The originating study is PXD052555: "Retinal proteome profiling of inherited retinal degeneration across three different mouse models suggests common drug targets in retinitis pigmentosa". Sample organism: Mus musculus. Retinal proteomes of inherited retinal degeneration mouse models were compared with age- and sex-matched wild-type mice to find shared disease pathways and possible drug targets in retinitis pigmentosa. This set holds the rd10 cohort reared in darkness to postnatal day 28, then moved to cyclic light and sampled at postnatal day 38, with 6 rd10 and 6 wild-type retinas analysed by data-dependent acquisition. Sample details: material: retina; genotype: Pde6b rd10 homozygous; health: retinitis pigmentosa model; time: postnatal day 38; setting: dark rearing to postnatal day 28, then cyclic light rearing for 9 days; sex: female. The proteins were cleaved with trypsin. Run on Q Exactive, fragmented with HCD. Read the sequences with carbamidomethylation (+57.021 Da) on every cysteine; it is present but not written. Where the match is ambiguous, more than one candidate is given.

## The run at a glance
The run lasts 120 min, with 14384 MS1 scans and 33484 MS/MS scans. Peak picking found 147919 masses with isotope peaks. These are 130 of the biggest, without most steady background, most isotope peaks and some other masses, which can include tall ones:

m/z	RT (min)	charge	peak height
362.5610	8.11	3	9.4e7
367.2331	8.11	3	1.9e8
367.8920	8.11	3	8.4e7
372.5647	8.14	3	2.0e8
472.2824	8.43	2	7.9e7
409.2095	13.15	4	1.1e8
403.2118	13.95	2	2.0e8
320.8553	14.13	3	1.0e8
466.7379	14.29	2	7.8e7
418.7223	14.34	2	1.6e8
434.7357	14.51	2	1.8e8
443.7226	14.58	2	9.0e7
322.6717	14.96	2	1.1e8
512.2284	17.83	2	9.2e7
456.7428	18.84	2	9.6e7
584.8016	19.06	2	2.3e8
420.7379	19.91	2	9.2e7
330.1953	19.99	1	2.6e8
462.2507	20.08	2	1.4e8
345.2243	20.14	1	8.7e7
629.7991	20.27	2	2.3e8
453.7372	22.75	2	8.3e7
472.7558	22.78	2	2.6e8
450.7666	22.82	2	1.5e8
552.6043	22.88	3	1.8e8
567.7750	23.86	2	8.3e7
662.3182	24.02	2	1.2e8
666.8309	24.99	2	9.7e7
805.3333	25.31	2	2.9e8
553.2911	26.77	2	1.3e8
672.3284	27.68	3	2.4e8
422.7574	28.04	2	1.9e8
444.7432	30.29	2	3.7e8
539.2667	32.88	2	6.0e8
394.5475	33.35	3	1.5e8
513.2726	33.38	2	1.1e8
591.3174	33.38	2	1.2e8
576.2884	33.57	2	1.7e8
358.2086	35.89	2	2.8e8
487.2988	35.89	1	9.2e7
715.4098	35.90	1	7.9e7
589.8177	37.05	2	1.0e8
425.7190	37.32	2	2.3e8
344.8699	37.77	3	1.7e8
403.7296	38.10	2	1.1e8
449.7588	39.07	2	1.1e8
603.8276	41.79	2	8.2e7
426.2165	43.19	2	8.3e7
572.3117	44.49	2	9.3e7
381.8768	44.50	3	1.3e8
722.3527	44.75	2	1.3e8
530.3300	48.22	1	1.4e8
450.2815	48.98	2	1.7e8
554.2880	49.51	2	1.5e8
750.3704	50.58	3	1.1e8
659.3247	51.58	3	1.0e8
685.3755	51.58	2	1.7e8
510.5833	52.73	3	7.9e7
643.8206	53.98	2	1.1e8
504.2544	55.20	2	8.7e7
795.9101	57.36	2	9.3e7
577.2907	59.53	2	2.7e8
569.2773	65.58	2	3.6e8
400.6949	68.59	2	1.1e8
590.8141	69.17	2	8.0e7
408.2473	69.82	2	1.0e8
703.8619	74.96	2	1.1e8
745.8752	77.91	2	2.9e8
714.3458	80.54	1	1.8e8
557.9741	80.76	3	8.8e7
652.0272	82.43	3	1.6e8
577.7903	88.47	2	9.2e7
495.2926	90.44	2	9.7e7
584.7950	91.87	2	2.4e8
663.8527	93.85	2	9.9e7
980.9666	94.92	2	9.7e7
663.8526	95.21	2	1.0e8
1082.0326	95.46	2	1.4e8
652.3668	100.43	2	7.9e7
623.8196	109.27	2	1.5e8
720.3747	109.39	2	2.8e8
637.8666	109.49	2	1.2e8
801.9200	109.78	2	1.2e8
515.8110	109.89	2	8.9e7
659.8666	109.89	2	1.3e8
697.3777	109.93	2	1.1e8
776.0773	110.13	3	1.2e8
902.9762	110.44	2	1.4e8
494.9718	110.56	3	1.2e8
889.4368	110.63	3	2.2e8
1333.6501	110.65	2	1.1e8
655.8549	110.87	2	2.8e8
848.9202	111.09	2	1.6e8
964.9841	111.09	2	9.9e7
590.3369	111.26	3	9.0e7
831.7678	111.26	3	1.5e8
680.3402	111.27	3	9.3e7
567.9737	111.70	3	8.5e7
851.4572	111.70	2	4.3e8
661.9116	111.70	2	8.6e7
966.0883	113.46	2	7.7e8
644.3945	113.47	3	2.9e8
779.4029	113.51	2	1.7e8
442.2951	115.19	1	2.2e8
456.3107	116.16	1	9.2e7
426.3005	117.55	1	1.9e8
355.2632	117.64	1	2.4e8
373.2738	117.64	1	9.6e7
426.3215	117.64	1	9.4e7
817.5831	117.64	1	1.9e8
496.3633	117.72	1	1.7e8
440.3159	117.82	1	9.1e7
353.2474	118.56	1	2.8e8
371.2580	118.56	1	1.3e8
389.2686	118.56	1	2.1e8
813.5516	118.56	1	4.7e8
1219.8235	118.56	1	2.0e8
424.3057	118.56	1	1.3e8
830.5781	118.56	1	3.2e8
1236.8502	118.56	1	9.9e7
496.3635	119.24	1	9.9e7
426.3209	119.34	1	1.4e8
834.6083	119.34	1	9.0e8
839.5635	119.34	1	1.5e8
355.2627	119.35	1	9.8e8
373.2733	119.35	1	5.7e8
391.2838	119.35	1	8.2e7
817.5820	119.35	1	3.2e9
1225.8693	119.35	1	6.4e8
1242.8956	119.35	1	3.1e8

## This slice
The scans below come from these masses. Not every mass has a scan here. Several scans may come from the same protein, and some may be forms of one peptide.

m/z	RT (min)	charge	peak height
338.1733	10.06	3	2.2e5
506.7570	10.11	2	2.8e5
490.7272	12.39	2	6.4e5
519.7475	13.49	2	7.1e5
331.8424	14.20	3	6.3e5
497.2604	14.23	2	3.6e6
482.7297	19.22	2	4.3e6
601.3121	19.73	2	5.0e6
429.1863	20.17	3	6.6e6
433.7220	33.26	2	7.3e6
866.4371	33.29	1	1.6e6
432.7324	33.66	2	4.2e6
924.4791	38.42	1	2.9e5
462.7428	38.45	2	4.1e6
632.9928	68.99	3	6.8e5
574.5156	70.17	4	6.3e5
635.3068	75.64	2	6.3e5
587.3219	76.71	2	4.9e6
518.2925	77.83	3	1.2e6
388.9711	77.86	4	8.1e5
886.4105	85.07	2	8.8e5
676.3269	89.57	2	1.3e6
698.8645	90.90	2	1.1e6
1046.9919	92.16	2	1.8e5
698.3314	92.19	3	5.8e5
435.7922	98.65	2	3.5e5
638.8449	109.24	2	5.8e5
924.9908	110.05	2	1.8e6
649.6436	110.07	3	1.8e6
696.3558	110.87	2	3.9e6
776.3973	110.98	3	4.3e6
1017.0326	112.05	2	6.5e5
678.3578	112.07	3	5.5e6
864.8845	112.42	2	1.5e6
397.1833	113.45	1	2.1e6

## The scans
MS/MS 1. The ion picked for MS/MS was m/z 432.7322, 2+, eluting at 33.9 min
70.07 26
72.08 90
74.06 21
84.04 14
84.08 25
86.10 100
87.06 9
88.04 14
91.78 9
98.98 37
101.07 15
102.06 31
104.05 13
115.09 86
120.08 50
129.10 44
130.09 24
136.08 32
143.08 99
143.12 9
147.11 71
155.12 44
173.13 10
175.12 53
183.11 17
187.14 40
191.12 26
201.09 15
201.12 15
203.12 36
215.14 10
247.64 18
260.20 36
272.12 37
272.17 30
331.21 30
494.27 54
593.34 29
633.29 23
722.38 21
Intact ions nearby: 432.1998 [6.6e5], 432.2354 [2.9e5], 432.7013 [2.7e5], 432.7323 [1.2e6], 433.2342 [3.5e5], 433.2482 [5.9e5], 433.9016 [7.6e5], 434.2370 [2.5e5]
Peaks accounted for: 175.12 y1+, 331.21 y3+, 494.27 y4+, 247.64 y4++, 593.34 y5+, 722.38 y6+, 143.08 b2+, 272.12 b3+, 115.09 a2+, 201.09 internal AE, 72.08 immonium V, 84.04 immonium E-H2O, 102.06 immonium E, 136.08 immonium Y
Proposed peptides:
1. AAEVYGVR (0.99)
From: Transgelin-3 (Tagln3, Q9R1Q8)

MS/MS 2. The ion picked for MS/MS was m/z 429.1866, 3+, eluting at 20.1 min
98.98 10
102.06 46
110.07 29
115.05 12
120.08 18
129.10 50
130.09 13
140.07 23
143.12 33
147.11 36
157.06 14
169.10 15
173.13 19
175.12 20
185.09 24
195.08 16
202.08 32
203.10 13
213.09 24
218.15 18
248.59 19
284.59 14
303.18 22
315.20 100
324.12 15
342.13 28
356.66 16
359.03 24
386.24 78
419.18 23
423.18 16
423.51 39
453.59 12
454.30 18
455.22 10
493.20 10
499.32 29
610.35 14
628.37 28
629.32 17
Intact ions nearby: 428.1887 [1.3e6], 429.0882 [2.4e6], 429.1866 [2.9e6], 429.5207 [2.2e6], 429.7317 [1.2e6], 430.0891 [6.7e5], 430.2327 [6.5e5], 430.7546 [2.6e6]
Peaks accounted for: 175.12 y1+, 493.20 y9++, 202.08 b2+, 423.18 parent-H2O+++, 423.51 parent-NH3+++
Proposed peptides:
1. SNVNDGVAQSTR and a calcium ion in place of two protons (+37.947 Da), position not fixed by the fragments (0.25)
From: Triosephosphate isomerase (Tpi1, P17751), if the peptide is right

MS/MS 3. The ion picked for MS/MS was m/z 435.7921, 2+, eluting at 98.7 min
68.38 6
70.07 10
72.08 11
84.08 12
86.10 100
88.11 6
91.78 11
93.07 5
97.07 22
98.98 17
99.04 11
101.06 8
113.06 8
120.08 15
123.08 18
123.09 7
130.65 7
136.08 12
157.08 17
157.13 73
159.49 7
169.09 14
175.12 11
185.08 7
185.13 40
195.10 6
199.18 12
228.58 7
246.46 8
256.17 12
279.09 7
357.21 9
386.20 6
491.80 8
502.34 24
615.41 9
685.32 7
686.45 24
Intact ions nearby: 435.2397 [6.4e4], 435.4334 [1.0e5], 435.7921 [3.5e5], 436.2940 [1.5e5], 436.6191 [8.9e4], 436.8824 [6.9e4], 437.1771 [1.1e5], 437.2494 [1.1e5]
Peaks accounted for: 175.12 y1+, 502.34 y4+, 615.41 y5+, 686.45 y6+, 185.13 b2+, 256.17 b3+, 157.13 a2+, 86.10 immonium L/I
Proposed peptides:
1. ALAILTLR (0.95)
From: Retinol-binding protein 3 (Rbp3, P49194)

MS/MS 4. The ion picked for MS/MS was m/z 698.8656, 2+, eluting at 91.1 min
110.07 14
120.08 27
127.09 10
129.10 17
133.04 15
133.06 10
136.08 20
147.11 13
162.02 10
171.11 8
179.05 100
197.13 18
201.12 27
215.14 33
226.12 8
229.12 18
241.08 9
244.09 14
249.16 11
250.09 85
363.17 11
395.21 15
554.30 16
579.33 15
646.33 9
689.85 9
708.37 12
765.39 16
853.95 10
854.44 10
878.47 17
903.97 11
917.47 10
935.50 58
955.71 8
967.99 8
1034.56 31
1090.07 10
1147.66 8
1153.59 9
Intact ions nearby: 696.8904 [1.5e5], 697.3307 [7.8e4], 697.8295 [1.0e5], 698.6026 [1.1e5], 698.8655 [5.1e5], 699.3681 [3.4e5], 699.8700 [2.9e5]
Peaks accounted for: 179.05 y1+, 250.09 y2+, 363.17 y3+, 395.21 b4+, 579.33 b6+, 708.37 b7+, 765.39 b8+, 878.47 b9+, 935.50 b10+, 1034.56 b11+, 1147.66 b12+, 689.85 parent-H2O++, 171.11 internal GL, 110.07 immonium H, 133.04 immonium C(cam)
Proposed peptides:
1. VSHALAEGLGVIAC (0.99)
From: Triosephosphate isomerase (Tpi1, P17751)

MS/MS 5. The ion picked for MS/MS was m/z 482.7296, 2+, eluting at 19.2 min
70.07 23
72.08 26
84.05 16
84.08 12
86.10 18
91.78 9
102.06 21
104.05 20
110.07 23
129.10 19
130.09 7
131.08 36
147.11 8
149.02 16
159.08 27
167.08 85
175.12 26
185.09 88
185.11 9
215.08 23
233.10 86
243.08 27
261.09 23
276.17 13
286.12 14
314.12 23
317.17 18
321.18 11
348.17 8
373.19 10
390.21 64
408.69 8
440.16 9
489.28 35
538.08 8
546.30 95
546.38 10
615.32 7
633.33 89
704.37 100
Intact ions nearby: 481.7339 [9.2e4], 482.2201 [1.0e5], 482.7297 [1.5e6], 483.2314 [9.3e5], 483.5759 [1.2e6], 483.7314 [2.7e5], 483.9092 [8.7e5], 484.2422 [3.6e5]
Peaks accounted for: 175.12 y1+, 276.17 y2+, 390.21 y3+, 489.28 y4+, 546.30 y5+, 633.33 y6+, 317.17 y6++, 704.37 y7+, 261.09 b2+, 373.19 y3-NH3+, 615.32 y6-H2O+, 243.08 b2-H2O+, 314.12 b3-H2O+, 102.06 a1+, 233.10 a2+, 131.08 internal AS-CO, 159.08 internal AS, 72.08 immonium V, 84.05 immonium E-H2O, 104.05 immonium M
Proposed peptides:
1. EMASGVNTR (0.99)
From: V-type proton ATPase 116 kDa subunit a 1 (Atp6v0a1, Q9Z1G4)

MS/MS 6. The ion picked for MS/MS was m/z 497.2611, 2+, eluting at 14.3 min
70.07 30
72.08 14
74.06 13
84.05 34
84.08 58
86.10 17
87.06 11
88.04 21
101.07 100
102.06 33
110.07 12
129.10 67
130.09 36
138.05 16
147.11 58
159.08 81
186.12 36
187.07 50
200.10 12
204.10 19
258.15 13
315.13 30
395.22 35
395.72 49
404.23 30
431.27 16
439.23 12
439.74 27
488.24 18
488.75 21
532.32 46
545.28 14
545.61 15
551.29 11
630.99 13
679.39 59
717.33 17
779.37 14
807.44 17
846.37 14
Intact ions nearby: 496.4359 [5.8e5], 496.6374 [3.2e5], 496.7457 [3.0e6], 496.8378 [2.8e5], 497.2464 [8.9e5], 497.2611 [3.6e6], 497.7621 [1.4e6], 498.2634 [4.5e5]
Peaks accounted for: 147.11 y1+, 431.27 y3+, 532.32 y4+, 679.39 y5+, 807.44 y6+, 404.23 y6++, 439.74 y7++, 187.07 b2+, 315.13 b3+, 129.10 y1-H2O+, 130.09 y1-NH3+, 258.15 y4-NH3++, 395.22 y6-H2O++, 395.72 y6-NH3++, 88.04 a1+, 159.08 a2+, 488.75 parent-NH3++, 200.10 internal AQ, 74.06 immonium T, 84.05 immonium Q-NH3, 84.08 immonium K-NH3, 101.07 immonium Q
Proposed peptides:
1. DAQFTQRK (0.99)
From: Complexin-3 (Cplx3, Q8R1B5)

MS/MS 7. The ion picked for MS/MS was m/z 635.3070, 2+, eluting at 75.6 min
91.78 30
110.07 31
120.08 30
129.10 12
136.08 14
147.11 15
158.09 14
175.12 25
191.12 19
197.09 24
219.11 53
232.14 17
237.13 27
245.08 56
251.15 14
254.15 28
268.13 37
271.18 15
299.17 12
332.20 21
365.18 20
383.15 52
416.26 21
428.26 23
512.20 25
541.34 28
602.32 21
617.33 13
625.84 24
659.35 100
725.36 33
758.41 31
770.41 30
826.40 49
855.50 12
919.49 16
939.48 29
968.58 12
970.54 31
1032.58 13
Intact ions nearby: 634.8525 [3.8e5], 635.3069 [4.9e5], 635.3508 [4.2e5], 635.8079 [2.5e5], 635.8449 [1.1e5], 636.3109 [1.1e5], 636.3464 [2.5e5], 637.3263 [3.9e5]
Peaks accounted for: 175.12 y1+, 232.14 y2+, 416.26 y4+, 602.32 y6+, 659.35 y7+, 758.41 y8+, 197.09 b2+, 268.13 b3+, 383.15 b4+, 512.20 b5+, 158.09 y1-NH3+
Proposed peptides:
1. VN[Ammonia-loss]ADEVGGEALGR (0.75)
From: a variant or close relative of Hemoglobin subunit beta-1 (Hbb-b1, P02088), if the peptide is right

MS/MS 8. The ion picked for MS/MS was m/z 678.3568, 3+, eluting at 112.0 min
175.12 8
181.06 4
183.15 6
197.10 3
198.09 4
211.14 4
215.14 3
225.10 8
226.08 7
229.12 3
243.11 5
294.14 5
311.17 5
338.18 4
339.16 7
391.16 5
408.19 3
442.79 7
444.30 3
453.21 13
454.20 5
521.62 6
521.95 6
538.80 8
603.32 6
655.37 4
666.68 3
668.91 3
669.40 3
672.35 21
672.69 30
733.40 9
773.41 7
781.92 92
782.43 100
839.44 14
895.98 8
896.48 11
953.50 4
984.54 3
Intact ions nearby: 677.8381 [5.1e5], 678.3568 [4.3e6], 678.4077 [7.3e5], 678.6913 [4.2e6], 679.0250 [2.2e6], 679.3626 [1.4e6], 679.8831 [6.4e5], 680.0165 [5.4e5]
Peaks accounted for: 175.12 y1+, 444.30 y3+, 538.80 y8++, 603.32 y9++, 733.40 y11++, 781.92 y12++, 839.44 y13++, 895.98 y14++, 243.11 b2+, 655.37 y5-NH3+, 773.41 y12-NH3++, 225.10 b2-H2O+, 226.08 b2-NH3+, 338.18 b3-H2O+, 339.16 b3-NH3+, 453.21 b4-H2O+, 672.35 parent-H2O+++, 672.69 parent-NH3+++, 183.15 internal PL-CO, 211.14 internal PL, 229.12 internal LD, 782.43 y12++ iso1, 896.48 y14++ iso1
Proposed peptides:
1. QNLDPLFEQYINNLRR (0.99)
From: Keratin, type II cytoskeletal 5 (Krt5, Q922U2) (or a close relative), a common contaminant

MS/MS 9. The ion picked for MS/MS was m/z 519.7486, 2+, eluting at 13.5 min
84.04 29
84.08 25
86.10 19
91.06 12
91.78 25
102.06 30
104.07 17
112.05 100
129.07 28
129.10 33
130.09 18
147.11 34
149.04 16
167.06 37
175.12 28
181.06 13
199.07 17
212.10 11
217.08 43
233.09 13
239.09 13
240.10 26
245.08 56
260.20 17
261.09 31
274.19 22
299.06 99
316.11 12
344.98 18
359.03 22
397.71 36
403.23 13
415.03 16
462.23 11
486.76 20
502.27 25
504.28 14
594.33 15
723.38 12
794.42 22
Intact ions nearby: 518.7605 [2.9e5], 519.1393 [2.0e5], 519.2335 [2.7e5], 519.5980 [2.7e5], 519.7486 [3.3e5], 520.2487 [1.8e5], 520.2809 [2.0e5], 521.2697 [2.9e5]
Peaks accounted for: 147.11 y1+, 594.33 y4+, 723.38 y5+, 794.42 y6+, 397.71 y6++, 462.23 y7++, 245.08 b2+, 316.11 b3+, 129.10 y1-H2O+, 130.09 y1-NH3+, 217.08 a2+, 84.04 immonium E-H2O, 84.08 immonium K-NH3, 102.06 immonium E
Proposed peptides:
1. DEAEQYRK (0.99)
From: Splicing factor 3B subunit 1 (Sf3b1, Q99NB9)

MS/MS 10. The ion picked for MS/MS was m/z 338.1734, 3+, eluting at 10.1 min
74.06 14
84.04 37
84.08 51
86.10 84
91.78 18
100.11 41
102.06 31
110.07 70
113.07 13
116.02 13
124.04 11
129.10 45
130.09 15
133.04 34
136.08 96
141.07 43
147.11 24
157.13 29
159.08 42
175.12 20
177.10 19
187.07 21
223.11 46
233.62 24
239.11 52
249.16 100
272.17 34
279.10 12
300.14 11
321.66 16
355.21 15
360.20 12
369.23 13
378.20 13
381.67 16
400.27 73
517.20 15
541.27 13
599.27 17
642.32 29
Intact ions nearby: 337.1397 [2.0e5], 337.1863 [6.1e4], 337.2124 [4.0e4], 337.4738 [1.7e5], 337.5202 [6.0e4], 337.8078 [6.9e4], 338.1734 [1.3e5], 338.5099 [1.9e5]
Peaks accounted for: 147.11 y1+, 74.06 y1++, 541.27 y4+, 642.32 y5+, 321.66 y5++, 378.20 y6++, 187.07 b2+, 129.10 y1-H2O+, 130.09 y1-NH3+, 159.08 a2+, 84.04 immonium E-H2O, 84.08 immonium K-NH3, 86.10 immonium L/I, 102.06 immonium E, 110.07 immonium H
Proposed peptides:
1. GEALTHEQK (0.99)
From: Odorant-binding protein 1b (Obp1b, A2AEP0)

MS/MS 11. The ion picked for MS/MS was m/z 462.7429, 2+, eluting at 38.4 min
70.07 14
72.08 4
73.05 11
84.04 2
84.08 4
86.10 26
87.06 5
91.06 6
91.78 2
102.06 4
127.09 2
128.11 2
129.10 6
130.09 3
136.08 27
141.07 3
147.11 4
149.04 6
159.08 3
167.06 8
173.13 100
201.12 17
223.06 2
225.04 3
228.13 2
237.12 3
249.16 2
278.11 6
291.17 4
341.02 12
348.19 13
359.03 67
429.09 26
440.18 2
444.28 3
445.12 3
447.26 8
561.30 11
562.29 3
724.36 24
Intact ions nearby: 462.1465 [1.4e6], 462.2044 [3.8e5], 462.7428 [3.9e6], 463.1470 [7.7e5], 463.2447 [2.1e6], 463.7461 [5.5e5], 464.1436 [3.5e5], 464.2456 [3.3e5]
Peaks accounted for: 147.11 y1+, 291.17 y3+, 348.19 y4+, 447.26 y5+, 561.30 y6+, 724.36 y7+, 201.12 b2+, 129.10 y1-H2O+, 130.09 y1-NH3+, 173.13 a2+, 278.11 internal YN, 72.08 immonium V, 84.08 immonium K-NH3, 86.10 immonium L/I, 87.06 immonium N, 136.08 immonium Y
Proposed peptides:
1. SLYNVGGSK (0.99)
From: Keratin, type II cytoskeletal 5 (Krt5, Q922U2) (or a close relative), a common contaminant

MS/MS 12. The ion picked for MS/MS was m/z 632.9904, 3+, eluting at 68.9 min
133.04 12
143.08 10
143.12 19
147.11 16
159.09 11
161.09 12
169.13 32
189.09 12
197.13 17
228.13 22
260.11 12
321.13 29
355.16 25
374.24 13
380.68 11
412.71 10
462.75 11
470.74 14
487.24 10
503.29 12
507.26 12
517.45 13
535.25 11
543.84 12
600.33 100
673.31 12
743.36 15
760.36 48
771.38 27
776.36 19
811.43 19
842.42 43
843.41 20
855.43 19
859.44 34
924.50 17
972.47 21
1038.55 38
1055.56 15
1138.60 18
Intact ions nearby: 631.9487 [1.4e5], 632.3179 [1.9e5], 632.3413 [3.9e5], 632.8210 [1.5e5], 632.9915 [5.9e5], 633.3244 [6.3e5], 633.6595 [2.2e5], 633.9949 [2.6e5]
Peaks accounted for: 147.11 y1+, 374.24 y3+, 503.29 y4+, 600.33 y5+, 760.36 y6+, 380.68 y6++, 859.44 y7+, 1055.56 y9+, 189.09 b2+, 535.25 b5+, 771.38 b7+, 842.42 b8+, 1038.55 b10+, 470.74 y8-H2O++, 412.71 b8-H2O++, 161.09 a2+, 169.13 internal PV-CO, 197.13 internal PV, 228.13 internal QV, 260.11 internal VC, 355.16 internal PEQ, 133.04 immonium C(cam)
Proposed peptides:
1. STFQAHVAPVVCPEQVK (0.99)
From: Protein IMPACT (Impact, O55091)

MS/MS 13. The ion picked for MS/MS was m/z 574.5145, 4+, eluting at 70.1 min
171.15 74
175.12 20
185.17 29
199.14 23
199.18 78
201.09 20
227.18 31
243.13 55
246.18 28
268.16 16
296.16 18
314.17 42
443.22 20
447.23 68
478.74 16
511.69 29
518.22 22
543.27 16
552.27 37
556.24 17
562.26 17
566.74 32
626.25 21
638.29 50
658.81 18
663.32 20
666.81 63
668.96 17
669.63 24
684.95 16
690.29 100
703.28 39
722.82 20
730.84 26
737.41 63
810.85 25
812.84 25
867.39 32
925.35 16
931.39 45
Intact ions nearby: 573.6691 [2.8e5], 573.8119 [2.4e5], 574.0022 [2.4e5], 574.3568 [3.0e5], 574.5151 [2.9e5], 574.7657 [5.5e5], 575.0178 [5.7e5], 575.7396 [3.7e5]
Peaks accounted for: 175.12 y1+, 447.23 y5+, 562.26 y6+, 478.74 y9++, 552.27 y10++, 638.29 y12++, 666.81 y13++, 730.84 y14++, 810.85 y15++, 690.29 y19+++, 227.18 b2+, 867.39 b15++, 669.63 b18+++, 543.27 y10-H2O++, 199.18 a2+
Proposed peptides:
1. IIP[Oxidation]GFMCQGGDFTRHN[Deamidated]GTGGR (0.85)
2. IIPGFM[Oxidation]CQGGDFTRHN[Deamidated]GTGGR (0.15)
Localization is not certain.
From: Peptidyl-prolyl cis-trans isomerase A (Ppia, P17742)

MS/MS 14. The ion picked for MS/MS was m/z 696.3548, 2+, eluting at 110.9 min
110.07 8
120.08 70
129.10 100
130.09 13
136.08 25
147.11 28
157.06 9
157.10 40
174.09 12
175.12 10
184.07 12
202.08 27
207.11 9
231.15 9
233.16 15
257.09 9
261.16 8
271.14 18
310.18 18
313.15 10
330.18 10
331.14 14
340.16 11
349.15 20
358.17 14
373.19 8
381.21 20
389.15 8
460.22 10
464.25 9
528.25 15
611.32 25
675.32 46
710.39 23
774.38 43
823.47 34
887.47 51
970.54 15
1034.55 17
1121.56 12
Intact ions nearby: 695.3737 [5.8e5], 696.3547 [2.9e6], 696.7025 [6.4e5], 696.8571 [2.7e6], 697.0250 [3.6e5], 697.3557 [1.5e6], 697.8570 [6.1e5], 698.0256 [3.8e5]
Peaks accounted for: 147.11 y1+, 310.18 y2+, 381.21 y3+, 528.25 y4+, 675.32 y5+, 774.38 y6+, 887.47 y7+, 1034.55 y8+, 1121.56 y9+, 157.10 b2+, 271.14 b3+, 358.17 b4+, 130.09 y1-NH3+, 611.32 y5-CH4SO+, 710.39 y6-CH4SO+, 823.47 y7-CH4SO+, 970.54 y8-CH4SO+, 340.16 b4-H2O+, 129.10 a2+, 330.18 a4+, 174.09 internal NS-CO, 184.07 internal NS-H2O, 202.08 internal NS, 233.16 internal FL-CO, 261.16 internal FL, 331.14 internal NSF-H2O, 349.15 internal NSF, 120.08 immonium F, 136.08 immonium Y
Proposed peptides:
1. GVNSFLVFM[Oxidation]AYK (0.99)
From: Dihydropyrimidinase-related protein 4 (Dpysl4, O35098)

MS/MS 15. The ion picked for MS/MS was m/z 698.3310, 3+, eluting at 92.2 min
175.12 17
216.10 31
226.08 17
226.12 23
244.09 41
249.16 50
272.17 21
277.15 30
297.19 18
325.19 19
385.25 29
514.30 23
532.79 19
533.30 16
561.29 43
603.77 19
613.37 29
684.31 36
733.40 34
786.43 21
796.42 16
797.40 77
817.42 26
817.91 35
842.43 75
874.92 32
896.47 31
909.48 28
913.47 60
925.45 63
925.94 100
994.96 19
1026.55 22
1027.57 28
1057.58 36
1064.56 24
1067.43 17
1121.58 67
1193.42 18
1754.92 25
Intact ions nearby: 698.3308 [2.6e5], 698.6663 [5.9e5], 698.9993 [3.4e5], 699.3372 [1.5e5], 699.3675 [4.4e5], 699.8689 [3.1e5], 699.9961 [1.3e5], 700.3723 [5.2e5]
Peaks accounted for: 175.12 y1+, 272.17 y2+, 385.25 y3+, 514.30 y4+, 613.37 y5+, 842.43 y8+, 913.47 y9+, 1026.55 y10+, 817.42 y15++, 874.92 y16++, 925.45 y17++, 244.09 b2+, 1067.43 b9+, 226.08 b2-H2O+, 216.10 a2+, 817.91 y15++ iso1, 925.94 y17++ iso1
Proposed peptides:
1. NETDESQIQLAGGDVELPR and a sodium ion in place of a proton (+21.982 Da), position not fixed by the fragments (0.90)
From: Complexin-3 (Cplx3, Q8R1B5)

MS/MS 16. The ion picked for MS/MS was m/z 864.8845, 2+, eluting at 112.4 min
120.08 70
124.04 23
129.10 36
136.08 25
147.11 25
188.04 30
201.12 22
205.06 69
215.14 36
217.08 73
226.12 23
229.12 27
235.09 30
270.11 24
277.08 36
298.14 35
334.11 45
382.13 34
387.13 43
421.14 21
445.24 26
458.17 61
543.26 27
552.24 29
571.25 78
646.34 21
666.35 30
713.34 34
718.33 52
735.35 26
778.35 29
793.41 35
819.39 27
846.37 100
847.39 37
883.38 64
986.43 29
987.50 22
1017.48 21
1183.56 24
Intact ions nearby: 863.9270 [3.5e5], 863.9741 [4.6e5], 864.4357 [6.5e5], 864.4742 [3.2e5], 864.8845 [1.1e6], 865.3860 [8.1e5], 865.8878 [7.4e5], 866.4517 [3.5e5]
Peaks accounted for: 235.09 y2+, 382.13 y3+, 552.24 y5+, 883.38 y8+, 387.13 b3+, 458.17 b4+, 571.25 b5+, 718.33 b6+, 846.37 b7+, 217.08 y2-H2O+, 421.14 y4-H2O+, 819.39 y8-CH4SO+, 543.26 a5+, 205.06 internal GM[Oxidation], 226.12 internal QP, 277.08 internal M[Oxidation]E, 298.14 internal PEA, 334.11 internal GM[Oxidation]E, 445.24 internal PSFL, 120.08 immonium F
Proposed peptides:
1. CPEALFQPSFLGM[Oxidation]ES (0.99)
From: Actin, cytoplasmic 2 (Actg1, P63260) (or a close relative)

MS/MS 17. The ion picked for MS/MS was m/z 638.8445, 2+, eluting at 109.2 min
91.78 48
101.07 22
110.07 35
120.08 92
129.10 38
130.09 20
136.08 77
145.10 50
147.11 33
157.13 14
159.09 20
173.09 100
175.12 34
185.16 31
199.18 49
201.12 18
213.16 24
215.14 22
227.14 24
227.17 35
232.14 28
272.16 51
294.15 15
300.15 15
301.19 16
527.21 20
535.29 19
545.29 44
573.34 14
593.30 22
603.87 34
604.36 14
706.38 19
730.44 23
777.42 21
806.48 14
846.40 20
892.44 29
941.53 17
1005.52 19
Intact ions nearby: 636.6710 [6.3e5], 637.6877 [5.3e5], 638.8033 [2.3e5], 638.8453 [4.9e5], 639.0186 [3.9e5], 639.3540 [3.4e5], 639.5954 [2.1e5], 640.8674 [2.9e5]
Peaks accounted for: 147.11 y1+, 294.15 y2+, 593.30 y5+, 706.38 y6+, 777.42 y7+, 892.44 y8+, 1005.52 y9+, 173.09 b2+, 272.16 b3+, 129.10 y1-H2O+, 130.09 y1-NH3+, 941.53 y9-CH4SO+, 145.10 a2+, 300.15 internal LDA
Proposed peptides:
1. TAVLDAIDALM[Oxidation]K (0.99)
From: Ran GTPase-activating protein 1 (Rangap1, P46061)

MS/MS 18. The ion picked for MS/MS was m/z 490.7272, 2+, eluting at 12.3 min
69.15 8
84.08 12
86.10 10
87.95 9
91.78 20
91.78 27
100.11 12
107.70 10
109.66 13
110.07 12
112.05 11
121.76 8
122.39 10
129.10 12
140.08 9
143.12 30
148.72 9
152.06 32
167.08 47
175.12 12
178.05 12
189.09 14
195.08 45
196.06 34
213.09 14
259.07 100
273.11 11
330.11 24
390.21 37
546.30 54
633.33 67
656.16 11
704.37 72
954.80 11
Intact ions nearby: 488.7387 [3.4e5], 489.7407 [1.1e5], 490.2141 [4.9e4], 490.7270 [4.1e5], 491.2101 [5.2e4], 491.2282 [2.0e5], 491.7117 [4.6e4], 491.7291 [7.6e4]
Relative to scan 5, this peptide measures about 16.00 Da heavier. Recurring here: that scan's y1+, y3+, y5+, y6+ and y7+.
Peaks accounted for: 175.12 y1+, 390.21 y3+, 546.30 y5+, 633.33 y6+, 704.37 y7+, 213.09 b2-CH4SO+, 259.07 b2-H2O+, 330.11 b3-H2O+
Proposed peptides:
1. EM[Oxidation]ASGVNTR (0.99)
From: V-type proton ATPase 116 kDa subunit a 1 (Atp6v0a1, Q9Z1G4)

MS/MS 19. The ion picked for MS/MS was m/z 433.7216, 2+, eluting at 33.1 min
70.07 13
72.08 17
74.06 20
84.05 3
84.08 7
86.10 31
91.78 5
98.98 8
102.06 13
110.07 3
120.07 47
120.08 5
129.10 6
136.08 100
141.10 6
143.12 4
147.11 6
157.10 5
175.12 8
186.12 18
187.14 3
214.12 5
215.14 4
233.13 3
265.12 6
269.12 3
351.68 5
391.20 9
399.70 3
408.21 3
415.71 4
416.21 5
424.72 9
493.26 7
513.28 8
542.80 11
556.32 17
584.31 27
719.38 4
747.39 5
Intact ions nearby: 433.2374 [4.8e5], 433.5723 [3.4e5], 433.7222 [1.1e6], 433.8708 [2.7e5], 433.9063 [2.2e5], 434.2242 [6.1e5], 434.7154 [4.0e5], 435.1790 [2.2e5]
Peaks accounted for: 120.07 y1+, 513.28 b4+, 584.31 b5+, 747.39 b6+, 265.12 y2-H2O+, 719.38 y6-H2O+, 269.12 b2-NH3+, 102.06 a1+, 556.32 a5+, 424.72 parent-H2O++, 74.06 immonium T, 84.05 immonium E-H2O, 86.10 immonium L/I, 136.08 immonium Y
Proposed peptides:
1. ERLNAYT (0.95)
From: Neuronal membrane glycoprotein M6-a (Gpm6a, P35802)

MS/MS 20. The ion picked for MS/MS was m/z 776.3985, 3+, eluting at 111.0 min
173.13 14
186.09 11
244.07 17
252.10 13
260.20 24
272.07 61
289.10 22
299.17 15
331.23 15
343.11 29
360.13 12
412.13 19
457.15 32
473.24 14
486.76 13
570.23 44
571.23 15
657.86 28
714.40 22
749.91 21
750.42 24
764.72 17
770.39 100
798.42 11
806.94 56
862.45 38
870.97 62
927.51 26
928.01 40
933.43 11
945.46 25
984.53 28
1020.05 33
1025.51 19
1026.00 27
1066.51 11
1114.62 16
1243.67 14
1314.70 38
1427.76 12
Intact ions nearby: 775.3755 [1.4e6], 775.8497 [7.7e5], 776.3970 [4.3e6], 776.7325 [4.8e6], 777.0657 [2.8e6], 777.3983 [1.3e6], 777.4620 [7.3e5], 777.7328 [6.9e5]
Peaks accounted for: 260.20 y2+, 331.23 y3+, 1114.62 y10+, 1243.67 y11+, 1314.70 y12+, 657.86 y12++, 714.40 y13++, 749.91 y14++, 806.94 y15++, 870.97 y16++, 927.51 y17++, 984.53 y18++, 1020.05 y19++, 289.10 b2+, 360.13 b3+, 798.42 y15-NH3++, 862.45 y16-NH3++, 272.07 b2-NH3+, 343.11 b3-NH3+, 457.15 b4-NH3+, 570.23 b5-NH3+, 1066.51 b10-H2O+, 933.43 b17-H2O++, 770.39 parent-H2O+++, 186.09 internal AN, 299.17 internal ANL, 750.42 y14++ iso1, 928.01 y17++ iso1
Proposed peptides:
1. QCANLQNAIAEAEQRGELALK (0.99)
From: Keratin, type II cytoskeletal 5 (Krt5, Q922U2) (or a close relative), a common contaminant

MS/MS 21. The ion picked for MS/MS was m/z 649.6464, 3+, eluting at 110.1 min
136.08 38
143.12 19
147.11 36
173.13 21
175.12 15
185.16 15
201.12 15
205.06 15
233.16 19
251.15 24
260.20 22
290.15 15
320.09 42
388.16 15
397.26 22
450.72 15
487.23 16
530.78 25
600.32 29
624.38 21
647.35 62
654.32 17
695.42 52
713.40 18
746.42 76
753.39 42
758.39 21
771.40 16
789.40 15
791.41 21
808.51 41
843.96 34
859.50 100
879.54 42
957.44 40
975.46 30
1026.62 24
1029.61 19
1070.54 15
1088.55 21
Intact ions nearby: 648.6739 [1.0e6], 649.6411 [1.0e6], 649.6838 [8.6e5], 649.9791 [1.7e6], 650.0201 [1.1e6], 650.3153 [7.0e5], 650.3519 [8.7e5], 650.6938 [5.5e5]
Peaks accounted for: 147.11 y1+, 260.20 y2+, 624.38 y5+, 695.42 y6+, 808.51 y7+, 879.54 y8+, 1026.62 y9+, 320.09 b3+
Proposed peptides:
1. DGM[Oxidation]LDDEEFALANHLIK (0.99)
From: EH domain-containing protein 3 (Ehd3, Q9QXY6)

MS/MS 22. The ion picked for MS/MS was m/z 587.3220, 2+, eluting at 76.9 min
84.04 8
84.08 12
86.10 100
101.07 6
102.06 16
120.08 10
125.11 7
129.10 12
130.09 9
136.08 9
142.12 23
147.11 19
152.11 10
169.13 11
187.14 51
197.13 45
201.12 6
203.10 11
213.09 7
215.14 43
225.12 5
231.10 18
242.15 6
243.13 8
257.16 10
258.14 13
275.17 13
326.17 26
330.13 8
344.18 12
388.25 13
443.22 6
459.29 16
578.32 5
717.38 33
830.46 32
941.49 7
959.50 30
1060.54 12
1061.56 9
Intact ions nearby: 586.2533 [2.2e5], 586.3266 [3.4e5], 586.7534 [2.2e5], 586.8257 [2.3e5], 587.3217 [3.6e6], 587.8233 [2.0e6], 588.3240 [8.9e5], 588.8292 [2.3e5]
Peaks accounted for: 147.11 y1+, 275.17 y2+, 388.25 y3+, 459.29 y4+, 717.38 y6+, 830.46 y7+, 959.50 y8+, 1060.54 y9+, 215.14 b2+, 344.18 b3+, 129.10 y1-H2O+, 130.09 y1-NH3+, 257.16 y2-H2O+, 258.14 y2-NH3+, 941.49 y8-H2O+, 197.13 b2-H2O+, 326.17 b3-H2O+, 187.14 a2+, 578.32 parent-H2O++, 203.10 internal TE-CO, 213.09 internal TE-H2O, 225.12 internal EL-H2O, 231.10 internal TE, 242.15 internal LQ, 243.13 internal EL, 330.13 internal EEA, 443.22 internal LEEA, 84.04 immonium E-H2O, 84.08 immonium K-NH3, 86.10 immonium L/I, 101.07 immonium Q, 102.06 immonium E
Proposed peptides:
1. LTELEEALQK (0.99)
From: Keratin, type II cytoskeletal 5 (Krt5, Q922U2) (or a close relative), a common contaminant

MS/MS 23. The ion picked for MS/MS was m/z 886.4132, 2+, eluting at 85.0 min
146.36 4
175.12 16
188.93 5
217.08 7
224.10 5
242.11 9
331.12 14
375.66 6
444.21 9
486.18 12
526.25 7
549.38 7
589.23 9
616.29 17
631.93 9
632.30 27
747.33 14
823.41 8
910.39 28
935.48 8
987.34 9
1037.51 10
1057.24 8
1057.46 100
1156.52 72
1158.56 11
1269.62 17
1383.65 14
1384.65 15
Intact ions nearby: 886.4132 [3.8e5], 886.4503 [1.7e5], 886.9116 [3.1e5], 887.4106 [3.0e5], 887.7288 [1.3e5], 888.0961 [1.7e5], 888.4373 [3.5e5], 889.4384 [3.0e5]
Peaks accounted for: 175.12 y1+, 632.30 y5+, 747.33 y6+, 910.39 y7+, 1057.46 y8+, 1156.52 y9+, 1383.65 y11+, 616.29 b6+, 242.11 b3-H2O+, 486.18 b5-NH3+, 217.08 internal SE, 331.12 internal SEN, 444.21 internal SENL, 1384.65 y11+ iso1
Proposed peptides:
1. ATSENLVFYDENVDR (0.99)
From: Odorant-binding protein 1b (Obp1b, A2AEP0)

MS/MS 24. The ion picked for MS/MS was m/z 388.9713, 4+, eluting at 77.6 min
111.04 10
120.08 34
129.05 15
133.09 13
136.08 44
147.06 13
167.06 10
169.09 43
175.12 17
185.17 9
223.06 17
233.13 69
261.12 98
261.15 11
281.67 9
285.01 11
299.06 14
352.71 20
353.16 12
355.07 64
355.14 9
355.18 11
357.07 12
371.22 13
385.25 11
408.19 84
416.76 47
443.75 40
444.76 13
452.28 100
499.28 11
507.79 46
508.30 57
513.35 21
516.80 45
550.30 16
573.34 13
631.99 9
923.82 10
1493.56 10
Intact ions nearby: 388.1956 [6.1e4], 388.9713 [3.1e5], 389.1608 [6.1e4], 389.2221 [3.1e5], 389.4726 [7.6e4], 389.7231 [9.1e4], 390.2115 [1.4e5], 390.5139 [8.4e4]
Peaks accounted for: 513.35 y4+, 416.76 y6++, 452.28 y7++, 516.80 y8++, 573.34 y9++, 261.12 b2+, 408.19 b3+, 507.79 y8-H2O++, 233.13 a2+, 120.08 immonium F, 136.08 immonium Y, 508.30 y8-H2O++ iso1
Proposed peptides:
1. PYFLEAYRPIRK (0.99)
From: Transitional endoplasmic reticulum ATPase (Vcp, Q01853)

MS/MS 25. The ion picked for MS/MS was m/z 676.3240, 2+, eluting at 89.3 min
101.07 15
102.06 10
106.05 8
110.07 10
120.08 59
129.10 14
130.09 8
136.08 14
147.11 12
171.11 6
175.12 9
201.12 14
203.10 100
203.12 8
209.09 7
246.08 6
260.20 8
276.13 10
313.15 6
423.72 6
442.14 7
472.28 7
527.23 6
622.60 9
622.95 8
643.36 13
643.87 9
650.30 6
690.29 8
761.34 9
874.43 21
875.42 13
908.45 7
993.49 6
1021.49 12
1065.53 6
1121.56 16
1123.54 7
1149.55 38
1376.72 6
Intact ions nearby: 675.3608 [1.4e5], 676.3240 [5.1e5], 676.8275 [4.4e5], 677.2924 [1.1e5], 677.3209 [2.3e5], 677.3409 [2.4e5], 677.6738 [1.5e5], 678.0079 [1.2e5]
Peaks accounted for: 147.11 y1+, 260.20 y2+, 1121.56 y10+, 761.34 b7+, 129.10 y1-H2O+, 130.09 y1-NH3+, 203.10 a2+, 102.06 immonium E
Proposed peptides:
1. TEAEMKASEDLK (0.70)
From: Myoglobin (MB, P68082, Equus caballus), a common contaminant, if the peptide is right

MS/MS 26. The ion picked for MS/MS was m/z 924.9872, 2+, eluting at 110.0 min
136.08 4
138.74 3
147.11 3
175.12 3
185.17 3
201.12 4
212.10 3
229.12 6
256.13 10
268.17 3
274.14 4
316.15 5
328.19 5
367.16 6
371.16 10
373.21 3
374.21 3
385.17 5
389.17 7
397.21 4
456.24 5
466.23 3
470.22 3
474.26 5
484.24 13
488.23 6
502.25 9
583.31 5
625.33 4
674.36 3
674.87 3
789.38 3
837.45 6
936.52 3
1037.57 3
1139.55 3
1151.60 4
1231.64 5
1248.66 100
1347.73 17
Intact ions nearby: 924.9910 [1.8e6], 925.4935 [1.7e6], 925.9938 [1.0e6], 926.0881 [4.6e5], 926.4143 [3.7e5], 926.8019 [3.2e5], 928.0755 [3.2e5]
Peaks accounted for: 175.12 y1+, 837.45 y7+, 936.52 y8+, 1037.57 y9+, 1151.60 y10+, 1248.66 y11+, 1347.73 y12+, 674.36 y12++, 229.12 b2+, 316.15 b3+, 502.25 b5+, 1231.64 y11-NH3+, 385.17 b4-H2O+, 484.24 b5-H2O+, 583.31 b6-H2O+, 201.12 a2+, 474.26 a5+, 212.10 internal PN, 256.13 internal SSV-H2O, 274.14 internal SSV, 373.21 internal SSVV, 389.17 internal DSSV, 674.87 y12++ iso1
Proposed peptides:
1. LDSSVVPNTVTEFAITR (0.99)
From: Tenascin-R (Tnr, Q8BYI9)

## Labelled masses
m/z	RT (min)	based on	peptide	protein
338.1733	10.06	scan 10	GEALTHEQK	Obp1b
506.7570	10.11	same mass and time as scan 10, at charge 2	GEALTHEQK	Obp1b
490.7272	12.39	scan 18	EM[Oxidation]ASGVNTR	Atp6v0a1
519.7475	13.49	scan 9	DEAEQYRK	Sf3b1
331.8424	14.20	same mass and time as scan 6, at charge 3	DAQFTQRK	Cplx3
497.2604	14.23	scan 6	DAQFTQRK	Cplx3
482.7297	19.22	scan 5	EMASGVNTR	Atp6v0a1
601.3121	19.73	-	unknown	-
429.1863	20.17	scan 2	SNVNDGVAQSTR and a calcium ion in place of two protons (+37.947 Da), position not fixed by the fragments (only a guess)	Tpi1, if the peptide is right
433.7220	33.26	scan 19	ERLNAYT	Gpm6a
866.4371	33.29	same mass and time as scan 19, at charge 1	ERLNAYT	Gpm6a
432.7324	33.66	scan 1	AAEVYGVR	Tagln3
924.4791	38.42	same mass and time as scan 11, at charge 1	SLYNVGGSK	Krt5 (or a close relative), a contaminant
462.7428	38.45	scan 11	SLYNVGGSK	Krt5 (or a close relative), a contaminant
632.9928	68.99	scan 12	STFQAHVAPVVCPEQVK	Impact
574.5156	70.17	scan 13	IIP[Oxidation]GFMCQGGDFTRHN[Deamidated]GTGGR (site uncertain)	Ppia
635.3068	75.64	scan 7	VN[Ammonia-loss]ADEVGGEALGR (uncertain)	a variant or close relative of Hbb-b1, if the peptide is right
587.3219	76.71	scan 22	LTELEEALQK	Krt5 (or a close relative), a contaminant
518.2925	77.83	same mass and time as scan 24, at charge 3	PYFLEAYRPIRK	Vcp
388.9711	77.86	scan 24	PYFLEAYRPIRK	Vcp
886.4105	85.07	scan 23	ATSENLVFYDENVDR	Obp1b
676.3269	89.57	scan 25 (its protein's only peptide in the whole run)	TEAEMKASEDLK (uncertain)	MB of Equus caballus, a contaminant, if the peptide is right (rests on one peptide)
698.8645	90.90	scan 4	VSHALAEGLGVIAC	Tpi1
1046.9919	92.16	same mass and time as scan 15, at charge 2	NETDESQIQLAGGDVELPR plus a sodium ion in place of a proton (+21.982 Da), site not determined	Cplx3
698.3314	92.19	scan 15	NETDESQIQLAGGDVELPR, carrying a sodium ion in place of a proton (+21.982 Da) at an undetermined site	Cplx3
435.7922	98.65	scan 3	ALAILTLR	Rbp3
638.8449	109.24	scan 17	TAVLDAIDALM[Oxidation]K	Rangap1
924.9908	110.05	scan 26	LDSSVVPNTVTEFAITR	Tnr
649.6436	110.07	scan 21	DGM[Oxidation]LDDEEFALANHLIK	Ehd3
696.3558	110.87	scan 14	GVNSFLVFM[Oxidation]AYK	Dpysl4
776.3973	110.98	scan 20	QCANLQNAIAEAEQRGELALK	Krt5 (or a close relative), a contaminant
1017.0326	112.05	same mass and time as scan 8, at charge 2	QNLDPLFEQYINNLRR	Krt5 (or a close relative), a contaminant
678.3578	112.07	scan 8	QNLDPLFEQYINNLRR	Krt5 (or a close relative), a contaminant
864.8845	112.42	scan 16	CPEALFQPSFLGM[Oxidation]ES	Actg1 (or a close relative)
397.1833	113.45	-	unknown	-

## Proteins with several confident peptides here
- Scans 6 and 15: 2 peptides of Complexin-3 (Cplx3, Q8R1B5). These scans cover residues 59-66 and 85-103 of its 158 residues.
- Scans 8, 11, 20 and 22: 4 peptides of Keratin, type II cytoskeletal 5 (Krt5, Q922U2), a common contaminant. These scans cover residues 61-69, 207-222, 400-420 and 426-435 of its 580 residues.
- Scans 10 and 23: 2 peptides of Odorant-binding protein 1b (Obp1b, A2AEP0). These scans cover residues 107-121 and 135-143 of its 171 residues.